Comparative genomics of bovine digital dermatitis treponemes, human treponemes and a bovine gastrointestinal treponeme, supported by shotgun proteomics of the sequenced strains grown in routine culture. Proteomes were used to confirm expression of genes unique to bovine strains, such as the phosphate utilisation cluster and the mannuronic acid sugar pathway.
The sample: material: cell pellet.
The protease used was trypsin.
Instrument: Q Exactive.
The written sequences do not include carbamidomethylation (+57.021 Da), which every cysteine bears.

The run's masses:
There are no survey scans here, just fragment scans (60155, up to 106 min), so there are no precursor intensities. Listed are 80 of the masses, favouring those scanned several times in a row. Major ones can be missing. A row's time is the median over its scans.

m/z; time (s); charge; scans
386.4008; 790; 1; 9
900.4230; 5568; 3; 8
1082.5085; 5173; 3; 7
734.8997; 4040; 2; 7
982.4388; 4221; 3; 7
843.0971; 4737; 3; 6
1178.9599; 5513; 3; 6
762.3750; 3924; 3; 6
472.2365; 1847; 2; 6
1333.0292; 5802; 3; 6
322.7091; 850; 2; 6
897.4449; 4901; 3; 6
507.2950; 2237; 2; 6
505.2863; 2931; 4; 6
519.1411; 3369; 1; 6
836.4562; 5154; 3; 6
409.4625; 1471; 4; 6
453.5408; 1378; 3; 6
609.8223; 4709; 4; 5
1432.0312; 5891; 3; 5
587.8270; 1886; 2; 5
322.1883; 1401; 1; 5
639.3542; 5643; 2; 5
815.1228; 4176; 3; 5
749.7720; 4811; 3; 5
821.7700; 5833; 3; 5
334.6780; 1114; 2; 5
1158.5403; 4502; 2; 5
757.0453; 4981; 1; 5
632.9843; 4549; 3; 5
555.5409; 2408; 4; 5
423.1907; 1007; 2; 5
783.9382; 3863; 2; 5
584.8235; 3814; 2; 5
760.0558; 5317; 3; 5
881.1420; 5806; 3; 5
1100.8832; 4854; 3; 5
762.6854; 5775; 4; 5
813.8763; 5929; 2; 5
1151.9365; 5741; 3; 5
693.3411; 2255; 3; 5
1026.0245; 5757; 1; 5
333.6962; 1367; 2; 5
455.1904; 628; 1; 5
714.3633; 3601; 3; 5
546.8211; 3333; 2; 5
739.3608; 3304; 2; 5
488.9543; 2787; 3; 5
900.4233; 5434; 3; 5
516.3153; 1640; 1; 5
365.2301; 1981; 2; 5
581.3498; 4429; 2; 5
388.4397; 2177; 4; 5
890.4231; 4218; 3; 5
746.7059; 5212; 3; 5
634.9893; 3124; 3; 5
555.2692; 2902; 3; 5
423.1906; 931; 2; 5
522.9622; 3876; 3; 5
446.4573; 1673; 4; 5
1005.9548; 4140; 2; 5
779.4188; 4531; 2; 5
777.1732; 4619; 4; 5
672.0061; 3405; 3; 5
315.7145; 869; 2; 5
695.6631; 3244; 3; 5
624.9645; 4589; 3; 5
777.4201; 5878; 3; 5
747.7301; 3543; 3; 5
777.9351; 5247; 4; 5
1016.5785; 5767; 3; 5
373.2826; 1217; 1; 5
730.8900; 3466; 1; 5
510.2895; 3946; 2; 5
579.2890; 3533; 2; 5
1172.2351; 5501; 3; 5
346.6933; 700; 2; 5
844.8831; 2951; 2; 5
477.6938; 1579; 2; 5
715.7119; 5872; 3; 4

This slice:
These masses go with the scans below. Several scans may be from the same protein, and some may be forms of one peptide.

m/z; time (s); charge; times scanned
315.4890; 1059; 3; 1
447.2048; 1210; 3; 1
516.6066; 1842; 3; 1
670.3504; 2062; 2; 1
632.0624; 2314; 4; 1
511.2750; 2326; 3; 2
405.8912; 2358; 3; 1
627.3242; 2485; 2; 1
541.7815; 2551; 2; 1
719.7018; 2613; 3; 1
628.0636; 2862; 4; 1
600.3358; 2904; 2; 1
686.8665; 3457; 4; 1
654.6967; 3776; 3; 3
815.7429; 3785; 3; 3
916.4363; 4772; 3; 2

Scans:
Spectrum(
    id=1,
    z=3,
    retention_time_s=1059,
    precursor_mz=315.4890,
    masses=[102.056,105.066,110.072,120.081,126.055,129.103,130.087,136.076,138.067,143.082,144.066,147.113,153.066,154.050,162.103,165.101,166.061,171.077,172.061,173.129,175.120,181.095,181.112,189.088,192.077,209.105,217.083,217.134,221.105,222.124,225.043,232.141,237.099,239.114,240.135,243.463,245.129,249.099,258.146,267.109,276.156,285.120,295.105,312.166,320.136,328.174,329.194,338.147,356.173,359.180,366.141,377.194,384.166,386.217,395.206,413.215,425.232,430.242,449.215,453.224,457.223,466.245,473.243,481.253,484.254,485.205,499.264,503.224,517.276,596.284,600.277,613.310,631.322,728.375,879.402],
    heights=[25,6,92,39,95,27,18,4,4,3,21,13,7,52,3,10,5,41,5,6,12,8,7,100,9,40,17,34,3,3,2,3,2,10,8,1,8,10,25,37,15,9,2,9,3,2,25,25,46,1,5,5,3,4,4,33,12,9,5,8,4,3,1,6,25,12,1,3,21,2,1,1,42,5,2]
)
Ions assigned:
147.113  y1
276.156  y2
413.215  y3
484.254  y4
631.322  y5
728.375  y6
243.463  y6^3+
217.083  b2
129.103  y1-18
130.087  y1-17
258.146  y2-18
395.206  y3-18
466.245  y4-18
613.310  y5-18
189.088  a2
209.105  int AH
217.134  int PF-28
239.114  int HE-28
245.129  int PF
249.099  int HE-18
267.109  int HE
320.136  int AHE-18
338.147  int AHE
356.173  int FAH
453.224  int PFAH
102.056  imm. E
110.072  imm. H
120.081  imm. F
Top hit: SEPFAHEK 0.99

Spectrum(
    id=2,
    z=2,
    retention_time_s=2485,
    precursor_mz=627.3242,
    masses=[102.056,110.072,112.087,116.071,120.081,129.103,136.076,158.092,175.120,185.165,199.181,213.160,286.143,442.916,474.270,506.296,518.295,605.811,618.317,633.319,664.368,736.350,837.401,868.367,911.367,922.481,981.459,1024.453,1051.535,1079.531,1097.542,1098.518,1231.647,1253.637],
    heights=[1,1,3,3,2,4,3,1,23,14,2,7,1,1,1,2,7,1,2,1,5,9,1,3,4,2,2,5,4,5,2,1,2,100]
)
Ions assigned:
175.120  y1
518.295  y4
633.319  y5
213.160  b2
736.350  b7
837.401  b8
1079.531  b10
158.092  y1-17
911.367  y8-17
1024.453  y9-17
185.165  a2
1051.535  a10
618.317  prec-18^2+
1253.637  prec
102.056  imm. E
112.087  imm. R-17
Top hit: VLIGESDTLER plus a sodium ion in place of a proton (+21.982 Da), site not determined 0.90

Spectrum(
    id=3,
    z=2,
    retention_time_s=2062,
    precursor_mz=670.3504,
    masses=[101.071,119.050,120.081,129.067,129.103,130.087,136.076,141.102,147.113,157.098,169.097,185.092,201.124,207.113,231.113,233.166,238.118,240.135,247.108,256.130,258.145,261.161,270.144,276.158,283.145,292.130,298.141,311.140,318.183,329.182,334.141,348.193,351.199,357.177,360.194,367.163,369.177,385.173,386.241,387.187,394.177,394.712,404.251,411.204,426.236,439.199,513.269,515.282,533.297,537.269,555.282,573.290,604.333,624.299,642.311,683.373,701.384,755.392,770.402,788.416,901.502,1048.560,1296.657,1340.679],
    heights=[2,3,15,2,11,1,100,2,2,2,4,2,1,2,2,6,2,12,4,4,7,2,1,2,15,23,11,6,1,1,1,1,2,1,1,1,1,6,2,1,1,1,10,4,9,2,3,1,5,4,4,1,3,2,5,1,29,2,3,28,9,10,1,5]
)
Ions assigned:
147.113  y1
276.158  y2
404.251  y3
533.297  y4
604.333  y5
701.384  y6
351.199  y6^2+
788.416  y7
394.712  y7^2+
901.502  y8
1048.560  y9
129.067  b2
292.130  b3
439.199  b4
129.103  y1-18
130.087  y1-17
258.145  y2-18
386.241  y3-18
515.282  y4-18
683.373  y6-18
770.402  y7-18
101.071  a2
411.204  a4
141.102  int PA-28
157.098  int SP-28
169.097  int PA
185.092  int SP
201.124  int LS
233.166  int FL-28
238.118  int SPA-18
256.130  int SPA
261.161  int FL
283.145  int YF-28
298.141  int PAE
311.140  int YF
329.182  int AEK
348.193  int FLS
369.177  int EKE-18
385.173  int SPAE
387.187  int EKE
426.236  int PAEK
555.282  int PAEKE
120.081  imm. F
136.076  imm. Y
Top hit: GAYFLSPAEKEK 0.99

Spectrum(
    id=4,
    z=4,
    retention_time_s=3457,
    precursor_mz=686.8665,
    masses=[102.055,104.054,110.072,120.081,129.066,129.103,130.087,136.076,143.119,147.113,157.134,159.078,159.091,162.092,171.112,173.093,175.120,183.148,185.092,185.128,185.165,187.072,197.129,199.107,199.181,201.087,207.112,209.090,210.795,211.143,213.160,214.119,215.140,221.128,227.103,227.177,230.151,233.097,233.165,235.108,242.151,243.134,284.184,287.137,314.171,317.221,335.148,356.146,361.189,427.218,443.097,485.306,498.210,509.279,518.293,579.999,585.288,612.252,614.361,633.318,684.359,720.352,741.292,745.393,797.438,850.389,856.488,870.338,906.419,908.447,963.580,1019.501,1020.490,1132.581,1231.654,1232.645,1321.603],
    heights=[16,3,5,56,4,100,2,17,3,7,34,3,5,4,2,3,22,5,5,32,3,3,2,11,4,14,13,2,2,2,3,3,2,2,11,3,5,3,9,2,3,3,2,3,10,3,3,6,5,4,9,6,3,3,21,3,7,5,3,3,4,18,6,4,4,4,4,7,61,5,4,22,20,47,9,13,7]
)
Against scan 2, the neutral mass is about 1490.80 Da heavier. The peaks in common include that scan's y1, y4 and y5.
Ions assigned:
175.120  y1
518.293  y4
633.318  y5
720.352  y6
906.419  y8
1019.501  y9
1132.581  y10
1231.654  y11
185.128  b2
314.171  b3
287.137  y2-17
157.134  a2
356.146  int PEE
585.288  int PEETK
684.359  int PEETKV
102.055  imm. E
104.054  imm. M
Top hit: IAEMSGIKVPEETKVLIGESDTLER 0.90

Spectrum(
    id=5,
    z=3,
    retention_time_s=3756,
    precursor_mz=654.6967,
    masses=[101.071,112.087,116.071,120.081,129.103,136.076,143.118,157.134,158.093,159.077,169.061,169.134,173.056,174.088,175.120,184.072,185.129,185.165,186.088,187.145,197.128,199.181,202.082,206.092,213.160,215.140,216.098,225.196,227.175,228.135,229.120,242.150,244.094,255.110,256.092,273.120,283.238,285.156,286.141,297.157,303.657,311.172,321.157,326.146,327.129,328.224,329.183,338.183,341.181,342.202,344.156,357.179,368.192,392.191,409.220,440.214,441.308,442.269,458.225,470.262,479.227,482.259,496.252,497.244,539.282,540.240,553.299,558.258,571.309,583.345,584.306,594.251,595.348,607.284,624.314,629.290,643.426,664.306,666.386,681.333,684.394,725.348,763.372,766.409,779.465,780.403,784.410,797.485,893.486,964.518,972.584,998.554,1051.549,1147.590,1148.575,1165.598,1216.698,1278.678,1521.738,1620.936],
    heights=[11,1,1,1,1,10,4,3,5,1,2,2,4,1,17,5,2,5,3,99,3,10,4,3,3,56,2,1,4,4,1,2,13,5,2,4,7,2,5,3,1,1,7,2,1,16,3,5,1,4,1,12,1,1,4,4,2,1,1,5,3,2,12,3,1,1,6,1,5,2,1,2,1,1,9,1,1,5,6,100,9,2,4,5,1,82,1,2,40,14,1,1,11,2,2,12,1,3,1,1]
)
Ions assigned:
175.120  y1
338.183  y2
409.220  y3
496.252  y4
624.314  y5
681.333  y6
780.403  y7
893.486  y8
964.518  y9
1051.549  y10
1165.598  y11
1278.678  y12
215.140  b2
328.224  b3
441.308  b4
684.394  b7
797.485  b8
998.554  b10
158.093  y1-17
321.157  y2-17
392.191  y3-17
479.227  y4-17
607.284  y5-17
303.657  y5-18^2+
664.306  y6-17
763.372  y7-17
1147.590  y11-18
1148.575  y11-17
197.128  b2-18
595.348  b6-18
666.386  b7-18
779.465  b8-18
187.145  a2
157.134  int AL-28
159.077  int SA
173.056  int DG
174.088  int NS-28
184.072  int NS-18
185.129  int AL
185.165  int IV-28
186.088  int GQ
199.181  int II-28
202.082  int NS
213.160  int IV
216.098  int QS
227.175  int II
228.135  int LN
229.120  int ID
242.150  int GAL
244.094  int DGA
255.110  int NSA-18
273.120  int NSA
285.156  int VGQ
286.141  int IDG
342.202  int IID
344.156  int GQSA
357.179  int IDGA
101.071  imm. Q
112.087  imm. R-17
136.076  imm. Y
Top hit: TIIIDGALNSAIVGQSAYR 0.99

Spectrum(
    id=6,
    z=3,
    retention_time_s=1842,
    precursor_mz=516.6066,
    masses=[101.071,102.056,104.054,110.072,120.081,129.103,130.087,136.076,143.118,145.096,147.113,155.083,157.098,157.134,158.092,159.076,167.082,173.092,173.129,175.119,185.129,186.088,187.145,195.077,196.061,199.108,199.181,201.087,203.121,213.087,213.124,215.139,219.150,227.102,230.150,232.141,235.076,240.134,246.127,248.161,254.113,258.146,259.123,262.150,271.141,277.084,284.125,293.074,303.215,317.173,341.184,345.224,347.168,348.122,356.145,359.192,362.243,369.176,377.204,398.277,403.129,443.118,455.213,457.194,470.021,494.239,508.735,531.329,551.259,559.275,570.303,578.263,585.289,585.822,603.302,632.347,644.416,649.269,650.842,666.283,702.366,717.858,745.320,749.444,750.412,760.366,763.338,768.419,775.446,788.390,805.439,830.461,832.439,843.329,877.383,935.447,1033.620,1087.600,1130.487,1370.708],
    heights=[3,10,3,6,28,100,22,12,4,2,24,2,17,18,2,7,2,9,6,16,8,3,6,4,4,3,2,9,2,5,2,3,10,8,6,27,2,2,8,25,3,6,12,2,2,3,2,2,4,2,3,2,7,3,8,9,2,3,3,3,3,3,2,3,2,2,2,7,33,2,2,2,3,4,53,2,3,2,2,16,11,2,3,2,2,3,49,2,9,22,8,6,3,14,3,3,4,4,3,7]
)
Ions assigned:
147.113  y1
248.161  y2
377.204  y3
603.302  y5
702.366  y6
830.461  y7
1087.600  y10
717.858  y13^2+
185.129  b2
129.103  y1-18
130.087  y1-17
230.150  y2-18
359.192  y3-18
585.289  y5-18
157.134  a2
240.134  int SGI-18
258.146  int SGI
348.122  int AEM(ox)
356.145  int PEE
398.277  int GIKV
455.213  int VPEE
457.194  int PEET
102.056  imm. E
104.054  imm. M
Top hit: IAEM(ox)SGIKVPEETK 0.99

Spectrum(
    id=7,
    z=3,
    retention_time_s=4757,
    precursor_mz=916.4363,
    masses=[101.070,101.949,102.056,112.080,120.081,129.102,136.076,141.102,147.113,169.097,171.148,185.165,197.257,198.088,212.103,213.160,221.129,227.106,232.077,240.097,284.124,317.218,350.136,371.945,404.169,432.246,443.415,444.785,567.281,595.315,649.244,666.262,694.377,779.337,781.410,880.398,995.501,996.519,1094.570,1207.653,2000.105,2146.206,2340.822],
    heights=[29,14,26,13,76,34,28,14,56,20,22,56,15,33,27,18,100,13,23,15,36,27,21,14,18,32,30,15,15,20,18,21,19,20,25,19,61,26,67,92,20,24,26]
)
Ions assigned:
147.113  y1
317.218  y3
432.246  y4
595.315  y5
694.377  y6
781.410  y7
995.501  y9
1094.570  y10
1207.653  y11
666.262  b6
779.337  b7
129.102  y1-18
221.129  a2
185.165  int VI-28
213.160  int VI
232.077  int CA
350.136  int YDA
101.070  imm. Q
102.056  imm. E
120.081  imm. F
136.076  imm. Y
Top hit: TFDNGMICASEQSVIVVDSVYDAVK 0.90

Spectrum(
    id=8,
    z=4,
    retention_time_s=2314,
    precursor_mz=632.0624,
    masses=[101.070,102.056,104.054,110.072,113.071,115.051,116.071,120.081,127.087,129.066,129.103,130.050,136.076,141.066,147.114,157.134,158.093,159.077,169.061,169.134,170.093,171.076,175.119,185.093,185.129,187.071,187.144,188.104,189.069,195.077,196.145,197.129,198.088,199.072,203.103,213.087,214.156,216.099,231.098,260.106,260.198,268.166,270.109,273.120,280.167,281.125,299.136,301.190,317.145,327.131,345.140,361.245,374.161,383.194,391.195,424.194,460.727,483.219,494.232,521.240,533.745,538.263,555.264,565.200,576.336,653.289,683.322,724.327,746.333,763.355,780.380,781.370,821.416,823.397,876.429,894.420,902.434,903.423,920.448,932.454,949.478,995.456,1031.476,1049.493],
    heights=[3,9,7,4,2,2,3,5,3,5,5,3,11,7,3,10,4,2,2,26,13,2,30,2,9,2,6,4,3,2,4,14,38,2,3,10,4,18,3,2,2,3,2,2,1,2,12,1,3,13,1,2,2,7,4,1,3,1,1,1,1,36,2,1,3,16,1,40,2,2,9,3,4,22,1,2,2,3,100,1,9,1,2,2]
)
Ions assigned:
175.119  y1
555.264  y4
683.322  y5
780.380  y6
894.420  y7
158.093  y1-17
424.194  y3-17
763.355  y6-17
101.070  a1
214.156  a2
102.056  imm. E
104.054  imm. M
110.072  imm. H
136.076  imm. Y
Top hit: QITLEGM(ox)GHTAVLYTNPQNHER 0.90
Likely interfering peptide: GGTEPVADFTDR, 2+, precursor 632.80. Ions: b2 115.051, b3 216.099, b4 345.140, y3 391.195, y4 538.263, y5 653.289, y6 724.327, y7 823.397, y8 920.448, y9 1049.493

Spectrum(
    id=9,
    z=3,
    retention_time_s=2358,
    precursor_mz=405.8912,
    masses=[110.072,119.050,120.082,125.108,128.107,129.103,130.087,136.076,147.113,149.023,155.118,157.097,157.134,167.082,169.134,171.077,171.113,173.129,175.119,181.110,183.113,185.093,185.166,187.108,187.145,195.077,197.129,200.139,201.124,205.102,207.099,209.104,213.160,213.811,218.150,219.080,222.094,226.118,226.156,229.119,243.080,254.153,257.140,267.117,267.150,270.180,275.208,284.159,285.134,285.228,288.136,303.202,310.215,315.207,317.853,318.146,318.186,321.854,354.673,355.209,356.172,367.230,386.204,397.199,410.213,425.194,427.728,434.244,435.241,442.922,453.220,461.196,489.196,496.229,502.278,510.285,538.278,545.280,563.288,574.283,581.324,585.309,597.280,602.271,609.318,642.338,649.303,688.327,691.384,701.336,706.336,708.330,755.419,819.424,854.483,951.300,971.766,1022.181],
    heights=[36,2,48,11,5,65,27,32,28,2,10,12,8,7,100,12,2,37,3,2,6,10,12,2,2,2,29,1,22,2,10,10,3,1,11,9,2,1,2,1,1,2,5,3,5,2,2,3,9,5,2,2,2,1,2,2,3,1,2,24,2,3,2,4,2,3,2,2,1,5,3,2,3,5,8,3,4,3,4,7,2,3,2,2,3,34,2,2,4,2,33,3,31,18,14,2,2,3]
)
Ions assigned:
147.113  y1
218.150  y2
355.209  y3
502.278  y4
706.336  y6
819.424  y7
410.213  y7^2+
201.124  b2
129.103  y1-18
130.087  y1-17
200.139  y2-18
642.338  y6-64
755.419  y7-64
183.113  b2-18
173.129  a2
270.180  a3
284.159  int SPV
310.215  int PVL
356.172  int FHA
489.196  int GM(ox)FH
110.072  imm. H
120.082  imm. F
Top hit: LSPVLGM(ox)FHAK 0.99
Likely interfering peptide: LDMYKEMGVK, 3+, precursor 405.20. Ions: b2 229.119, y3 303.202, y4 434.244, y5 563.288, y6 691.384

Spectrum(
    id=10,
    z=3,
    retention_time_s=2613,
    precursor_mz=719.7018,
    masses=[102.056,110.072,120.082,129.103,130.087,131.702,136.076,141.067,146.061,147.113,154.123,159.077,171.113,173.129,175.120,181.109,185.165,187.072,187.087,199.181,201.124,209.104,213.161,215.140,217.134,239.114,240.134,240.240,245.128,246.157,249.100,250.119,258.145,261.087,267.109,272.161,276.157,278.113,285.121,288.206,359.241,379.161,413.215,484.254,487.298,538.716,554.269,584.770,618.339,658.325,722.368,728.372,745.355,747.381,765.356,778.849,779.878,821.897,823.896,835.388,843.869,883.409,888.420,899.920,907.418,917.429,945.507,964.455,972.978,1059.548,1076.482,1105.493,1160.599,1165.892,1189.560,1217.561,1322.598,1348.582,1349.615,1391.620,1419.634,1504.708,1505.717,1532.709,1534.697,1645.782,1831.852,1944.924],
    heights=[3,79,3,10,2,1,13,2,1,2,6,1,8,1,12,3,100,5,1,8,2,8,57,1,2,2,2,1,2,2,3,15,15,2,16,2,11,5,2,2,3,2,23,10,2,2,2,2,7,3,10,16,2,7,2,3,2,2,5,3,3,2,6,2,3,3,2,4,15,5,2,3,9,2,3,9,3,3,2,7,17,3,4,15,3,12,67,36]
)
Compared with scan 1, the neutral mass is about 1212.64 Da heavier. Recurring here: scan 1's y1, y2, y3, y4 and y6.
Ions assigned:
147.113  y1
276.157  y2
413.215  y3
484.254  y4
728.372  y6
722.368  y12^2+
779.878  y13^2+
1645.782  y14
1831.852  y16
1944.924  y17
972.978  y17^2+
213.161  b2
129.103  y1-18
130.087  y1-17
258.145  y2-18
907.418  y16-18^2+
964.455  y17-17^2+
185.165  a2
159.077  int GE-28
171.113  int IG
181.109  int AH-28
187.072  int GE
209.104  int AH
215.140  int TL
217.134  int PF-28
239.114  int HE-28
245.128  int PF
249.100  int HE-18
267.109  int HE
102.056  imm. E
110.072  imm. H
120.082  imm. F
Top hit: VLIGESDTLERSEPFAHEK 0.99

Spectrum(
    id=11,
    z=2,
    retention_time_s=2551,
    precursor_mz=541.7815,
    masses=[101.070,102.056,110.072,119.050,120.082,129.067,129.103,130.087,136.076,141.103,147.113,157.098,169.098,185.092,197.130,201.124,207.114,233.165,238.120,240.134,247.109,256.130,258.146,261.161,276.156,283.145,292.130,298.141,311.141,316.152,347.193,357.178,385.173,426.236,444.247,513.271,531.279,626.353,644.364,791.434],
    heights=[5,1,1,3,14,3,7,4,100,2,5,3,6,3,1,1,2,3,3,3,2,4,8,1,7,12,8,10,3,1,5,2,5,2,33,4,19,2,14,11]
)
Relative to scan 3, the neutral mass is about 257.14 Da lighter. Shared peaks include scan 3's b2, b3, y1 and y2. Moved by the same mass: scan 3's y5 to 347.193 (y3 here), y6 to 444.247 (y4 here), y7 to 531.279 (y5 here), y8 to 644.364 (y6 here), y9 to 791.434 (y7 here).
Ions assigned:
147.113  y1
276.156  y2
347.193  y3
444.247  y4
531.279  y5
644.364  y6
791.434  y7
513.271  y9^2+
129.067  b2
292.130  b3
129.103  y1-18
130.087  y1-17
258.146  y2-18
426.236  y4-18
626.353  y6-18
101.070  a2
141.103  int PA-28
157.098  int SP-28
169.098  int PA
185.092  int SP
201.124  int LS
233.165  int FL-28
238.120  int SPA-18
256.130  int SPA
261.161  int FL
283.145  int YF-28
298.141  int PAE
311.141  int YF
385.173  int SPAE
102.056  imm. E
120.082  imm. F
136.076  imm. Y
Top hit: GAYFLSPAEK 0.99

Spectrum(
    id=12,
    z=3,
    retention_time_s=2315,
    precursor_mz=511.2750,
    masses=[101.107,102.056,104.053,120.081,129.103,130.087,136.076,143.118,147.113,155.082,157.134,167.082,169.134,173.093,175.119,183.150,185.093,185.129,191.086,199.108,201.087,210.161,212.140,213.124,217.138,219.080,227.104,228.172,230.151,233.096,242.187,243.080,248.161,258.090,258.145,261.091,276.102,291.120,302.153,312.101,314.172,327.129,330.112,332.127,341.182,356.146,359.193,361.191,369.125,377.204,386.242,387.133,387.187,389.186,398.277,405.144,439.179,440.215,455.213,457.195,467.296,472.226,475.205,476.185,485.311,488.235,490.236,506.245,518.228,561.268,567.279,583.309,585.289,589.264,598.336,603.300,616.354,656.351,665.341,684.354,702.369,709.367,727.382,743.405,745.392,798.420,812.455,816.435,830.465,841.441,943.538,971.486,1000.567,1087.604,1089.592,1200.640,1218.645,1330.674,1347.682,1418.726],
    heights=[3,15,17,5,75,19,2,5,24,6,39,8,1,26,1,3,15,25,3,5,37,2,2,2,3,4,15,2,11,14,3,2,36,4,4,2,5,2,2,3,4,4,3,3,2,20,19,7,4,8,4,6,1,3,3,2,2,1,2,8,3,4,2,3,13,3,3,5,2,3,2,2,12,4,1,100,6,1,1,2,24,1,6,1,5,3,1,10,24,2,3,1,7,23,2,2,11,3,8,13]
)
Compared with scan 6, the neutral mass is about 15.99 Da lighter. Recurring here: that scan's b2, y1, y2, y3, y5, y6, y7 and y10.
Ions assigned:
147.113  y1
248.161  y2
377.204  y3
506.245  y4
603.300  y5
302.153  y5^2+
702.369  y6
830.465  y7
943.538  y8
1000.567  y9
1087.604  y10
1218.645  y11
1347.682  y12
1418.726  y13
185.129  b2
314.172  b3
589.264  b6
129.103  y1-18
130.087  y1-17
230.151  y2-18
359.193  y3-18
488.235  y4-18
585.289  y5-18
684.354  y6-18
812.455  y7-18
1200.640  y11-18
1330.674  y12-17
665.341  y12-18^2+
157.134  a2
561.268  a6
173.093  int AE-28
191.086  int MS-28
199.108  int PE-28
201.087  int AE
219.080  int MS
227.104  int PE
228.172  int KV
233.096  int EM-28
242.187  int IK
243.080  int EM-18
258.090  int MSG-18
258.145  int SGI
261.091  int EM
276.102  int MSG
332.127  int AEM
356.146  int PEE
386.242  int SGIK
389.186  int MSGI
398.277  int GIKV
405.144  int EMSG
455.213  int VPEE
457.195  int PEET
101.107  imm. K
102.056  imm. E
104.053  imm. M
Top hit: IAEMSGIKVPEETK 0.99

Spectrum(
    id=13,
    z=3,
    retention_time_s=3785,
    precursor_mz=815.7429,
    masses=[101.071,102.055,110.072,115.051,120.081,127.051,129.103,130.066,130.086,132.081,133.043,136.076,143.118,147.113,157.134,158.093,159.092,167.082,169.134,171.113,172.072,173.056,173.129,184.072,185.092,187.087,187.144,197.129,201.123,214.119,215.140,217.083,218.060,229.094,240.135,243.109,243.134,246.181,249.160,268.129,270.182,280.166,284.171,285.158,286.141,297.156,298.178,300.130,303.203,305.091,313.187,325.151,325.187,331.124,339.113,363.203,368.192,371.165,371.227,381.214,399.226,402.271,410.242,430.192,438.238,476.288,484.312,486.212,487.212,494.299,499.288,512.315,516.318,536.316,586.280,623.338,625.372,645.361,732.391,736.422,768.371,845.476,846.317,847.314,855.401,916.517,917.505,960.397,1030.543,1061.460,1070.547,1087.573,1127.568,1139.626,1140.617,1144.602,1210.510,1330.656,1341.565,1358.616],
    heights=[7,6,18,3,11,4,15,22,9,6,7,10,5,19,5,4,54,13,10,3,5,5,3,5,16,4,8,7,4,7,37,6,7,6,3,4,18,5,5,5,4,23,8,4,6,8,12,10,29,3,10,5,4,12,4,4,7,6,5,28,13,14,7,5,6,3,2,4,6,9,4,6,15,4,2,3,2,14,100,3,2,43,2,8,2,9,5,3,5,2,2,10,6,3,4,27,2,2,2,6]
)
Ions assigned:
147.113  y1
246.181  y2
303.203  y3
402.271  y4
516.318  y5
645.361  y6
732.391  y7
845.476  y8
916.517  y9
1030.543  y10
1087.573  y11
1144.602  y12
1330.656  y13
243.134  b2
129.103  y1-18
130.086  y1-17
499.288  y5-17
1070.547  y11-17
1127.568  y12-17
623.338  b6-18
736.422  b7-18
215.140  a2
115.051  int GG
143.118  int LG-28
167.082  int PS-18
171.113  int LG
172.072  int GN
173.129  int SL-28
185.092  int PS
201.123  int SL
214.119  int NV
217.083  int SE
218.060  int GC
229.094  int GGN
243.109  int GNA
280.166  int PSL-18
298.178  int PSL
300.130  int GGNA
305.091  int CGS
331.124  int SEN
399.226  int PSLT
430.192  int SENV
102.055  imm. E
133.043  imm. C(cam)
159.092  imm. W
Top hit: LEPSLTLGCGSWGGNAISENVGVK 0.99

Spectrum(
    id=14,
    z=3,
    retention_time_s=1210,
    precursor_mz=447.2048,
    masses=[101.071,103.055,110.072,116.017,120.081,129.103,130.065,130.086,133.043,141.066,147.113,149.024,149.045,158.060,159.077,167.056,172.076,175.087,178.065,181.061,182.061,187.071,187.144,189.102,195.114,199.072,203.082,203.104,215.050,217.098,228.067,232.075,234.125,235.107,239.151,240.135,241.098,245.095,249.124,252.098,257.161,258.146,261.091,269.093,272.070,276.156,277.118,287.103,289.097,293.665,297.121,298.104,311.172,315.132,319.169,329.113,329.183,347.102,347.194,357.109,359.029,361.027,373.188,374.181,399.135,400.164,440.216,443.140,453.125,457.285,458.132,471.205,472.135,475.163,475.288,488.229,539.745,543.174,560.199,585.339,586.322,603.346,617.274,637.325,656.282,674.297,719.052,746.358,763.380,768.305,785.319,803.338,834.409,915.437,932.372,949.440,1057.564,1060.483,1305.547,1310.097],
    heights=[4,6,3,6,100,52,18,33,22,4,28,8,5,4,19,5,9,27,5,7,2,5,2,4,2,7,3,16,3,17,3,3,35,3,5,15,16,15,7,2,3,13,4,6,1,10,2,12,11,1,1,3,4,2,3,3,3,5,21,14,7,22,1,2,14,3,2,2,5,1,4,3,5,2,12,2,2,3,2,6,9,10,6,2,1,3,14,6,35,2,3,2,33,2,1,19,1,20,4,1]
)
Ions assigned:
147.113  y1
276.156  y2
347.194  y3
475.288  y4
603.346  y5
763.380  y6
834.409  y7
949.440  y8
539.745  y9^2+
129.103  y1-18
130.086  y1-17
258.146  y2-18
329.183  y3-18
585.339  y5-18
586.322  y5-17
293.665  y5-17^2+
746.358  y6-17
373.188  y6-18^2+
1060.483  y9-18
245.095  b2-17
560.199  b5-17
234.125  a2
159.077  int DA-28
187.071  int DA
232.075  int AC
249.124  int FE-28
257.161  int QK
277.118  int FE
289.097  int CQ
347.102  int DAC
475.163  int DACQ
488.229  int ACQK
101.071  imm. Q
120.081  imm. F
133.043  imm. C(cam)
Top hit: NFEDACQKAEK 0.99

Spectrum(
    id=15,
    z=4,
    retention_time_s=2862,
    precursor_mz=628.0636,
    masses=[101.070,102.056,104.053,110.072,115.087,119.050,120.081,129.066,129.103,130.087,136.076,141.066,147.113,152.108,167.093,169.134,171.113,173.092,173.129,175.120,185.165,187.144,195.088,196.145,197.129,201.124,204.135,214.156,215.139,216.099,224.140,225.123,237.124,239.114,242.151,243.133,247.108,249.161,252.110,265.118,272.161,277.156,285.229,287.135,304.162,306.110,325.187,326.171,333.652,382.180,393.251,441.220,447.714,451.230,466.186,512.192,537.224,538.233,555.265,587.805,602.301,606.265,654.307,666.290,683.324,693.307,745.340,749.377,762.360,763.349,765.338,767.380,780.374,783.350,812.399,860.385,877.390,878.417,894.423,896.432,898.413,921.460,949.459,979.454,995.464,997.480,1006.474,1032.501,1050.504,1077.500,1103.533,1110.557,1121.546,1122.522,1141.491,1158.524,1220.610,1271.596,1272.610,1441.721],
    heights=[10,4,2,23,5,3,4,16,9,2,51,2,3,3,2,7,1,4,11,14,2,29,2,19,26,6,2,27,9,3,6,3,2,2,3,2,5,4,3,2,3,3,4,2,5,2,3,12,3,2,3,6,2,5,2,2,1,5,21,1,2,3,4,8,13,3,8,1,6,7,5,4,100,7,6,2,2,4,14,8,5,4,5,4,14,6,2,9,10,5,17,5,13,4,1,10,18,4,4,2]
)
Compared with scan 8, the neutral mass is about 16.00 Da lighter. Recurring here: that scan's y1, y4, y5, y6 and y7.
Ions assigned:
175.120  y1
304.162  y2
441.220  y3
555.265  y4
683.324  y5
780.374  y6
894.423  y7
447.714  y7^2+
995.464  y8
1158.524  y9
1441.721  y12
242.151  b2
1103.533  b20^2+
287.135  y2-17
538.233  y4-17
666.290  y5-17
333.652  y5-17^2+
762.360  y6-18
763.349  y6-17
382.180  y6-17^2+
877.390  y7-17
1141.491  y9-17
224.140  b2-18
225.123  b2-17
325.187  b3-18
326.171  b3-17
812.399  b8-18
949.459  b9-18
1050.504  b10-18
1121.546  b11-18
1122.522  b11-17
1220.610  b12-18
749.377  b14-17^2+
101.070  a1
214.156  a2
167.093  int GH-28
171.113  int AV
173.092  int TA
187.144  int IT-28
195.088  int GH
197.129  int IT-18
215.139  int IT
216.099  int TN
237.124  int YT-28
239.114  int HT
243.133  int LE
247.108  int YT-18
249.161  int LY-28
252.110  int NH
265.118  int YT
272.161  int TAV
277.156  int LY
606.265  int PQNHE
102.056  imm. E
104.053  imm. M
110.072  imm. H
136.076  imm. Y
Top hit: QITLEGMGHTAVLYTNPQNHER 0.99

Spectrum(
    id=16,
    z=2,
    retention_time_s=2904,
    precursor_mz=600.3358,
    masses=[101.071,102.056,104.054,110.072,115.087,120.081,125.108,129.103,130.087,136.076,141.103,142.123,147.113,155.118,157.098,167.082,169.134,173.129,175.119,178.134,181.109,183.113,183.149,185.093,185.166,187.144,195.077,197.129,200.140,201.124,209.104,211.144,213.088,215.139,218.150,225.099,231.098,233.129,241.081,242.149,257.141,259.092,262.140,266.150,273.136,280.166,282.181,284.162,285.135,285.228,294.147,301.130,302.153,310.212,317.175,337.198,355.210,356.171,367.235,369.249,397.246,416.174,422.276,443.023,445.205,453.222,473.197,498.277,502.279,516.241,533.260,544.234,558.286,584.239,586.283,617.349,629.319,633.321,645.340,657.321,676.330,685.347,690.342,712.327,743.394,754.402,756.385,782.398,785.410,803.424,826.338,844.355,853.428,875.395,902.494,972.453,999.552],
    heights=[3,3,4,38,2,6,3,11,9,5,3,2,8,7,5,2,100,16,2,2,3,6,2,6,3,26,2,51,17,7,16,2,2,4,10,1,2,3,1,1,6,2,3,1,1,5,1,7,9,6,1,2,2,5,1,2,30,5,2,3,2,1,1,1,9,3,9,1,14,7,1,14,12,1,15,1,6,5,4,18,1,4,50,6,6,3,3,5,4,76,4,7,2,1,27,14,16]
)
Against scan 9, this peptide measures about 15.99 Da lighter. Recurring here: that scan's b2, y1, y2, y3 and y4. Shifted by that mass: that scan's y6 to 690.342, y7 to 803.424.
Ions assigned:
147.113  y1
218.150  y2
355.210  y3
502.279  y4
633.321  y5
690.342  y6
803.424  y7
902.494  y8
999.552  y9
201.124  b2
397.246  b4
129.103  y1-18
130.087  y1-17
200.140  y2-18
337.198  y3-18
183.113  b2-18
280.166  b3-18
173.129  a2
369.249  a4
266.150  int SPV-18
284.162  int SPV
302.153  int LGM
310.212  int PVL
356.171  int FHA
367.235  int PVLG
416.174  int MFH
473.197  int GMFH
498.277  int PVLGM
645.340  int PVLGMF
104.054  imm. M
110.072  imm. H
120.081  imm. F
Top hit: LSPVLGMFHAK 0.99

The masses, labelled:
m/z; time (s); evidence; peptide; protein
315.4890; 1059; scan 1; SEPFAHEK; adhE
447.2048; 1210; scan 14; NFEDACQKAEK; adhE
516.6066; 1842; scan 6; IAEM(ox)SGIKVPEETK; adhE
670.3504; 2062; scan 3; GAYFLSPAEKEK; adhE
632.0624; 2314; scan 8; QITLEGM(ox)GHTAVLYTNPQNHER; adhE
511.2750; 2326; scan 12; IAEMSGIKVPEETK; adhE
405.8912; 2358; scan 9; LSPVLGM(ox)FHAK; adhE
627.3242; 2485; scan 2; VLIGESDTLER plus a sodium ion in place of a proton (+21.982 Da), site not determined; adhE
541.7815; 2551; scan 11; GAYFLSPAEK; adhE
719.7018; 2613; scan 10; VLIGESDTLERSEPFAHEK; adhE
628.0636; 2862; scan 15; QITLEGMGHTAVLYTNPQNHER; adhE
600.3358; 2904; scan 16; LSPVLGMFHAK; adhE
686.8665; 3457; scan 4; IAEMSGIKVPEETKVLIGESDTLER; adhE
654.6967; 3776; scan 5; TIIIDGALNSAIVGQSAYR; adhE
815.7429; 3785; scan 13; LEPSLTLGCGSWGGNAISENVGVK; adhE
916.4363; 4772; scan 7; TFDNGMICASEQSVIVVDSVYDAVK; adhE

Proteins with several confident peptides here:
- Scans 1, 2, 3, 4, 5, 6, 7, 8, 9, 10, 11, 12, 13, 14, 15 and 16: 13 peptides of Aldehyde-alcohol dehydrogenase (adhE, A0A0B7H3C5, Treponema phagedenis). These scans cover residues 239-263, 270-281, 285-380 and 412-435 of its 884 residues.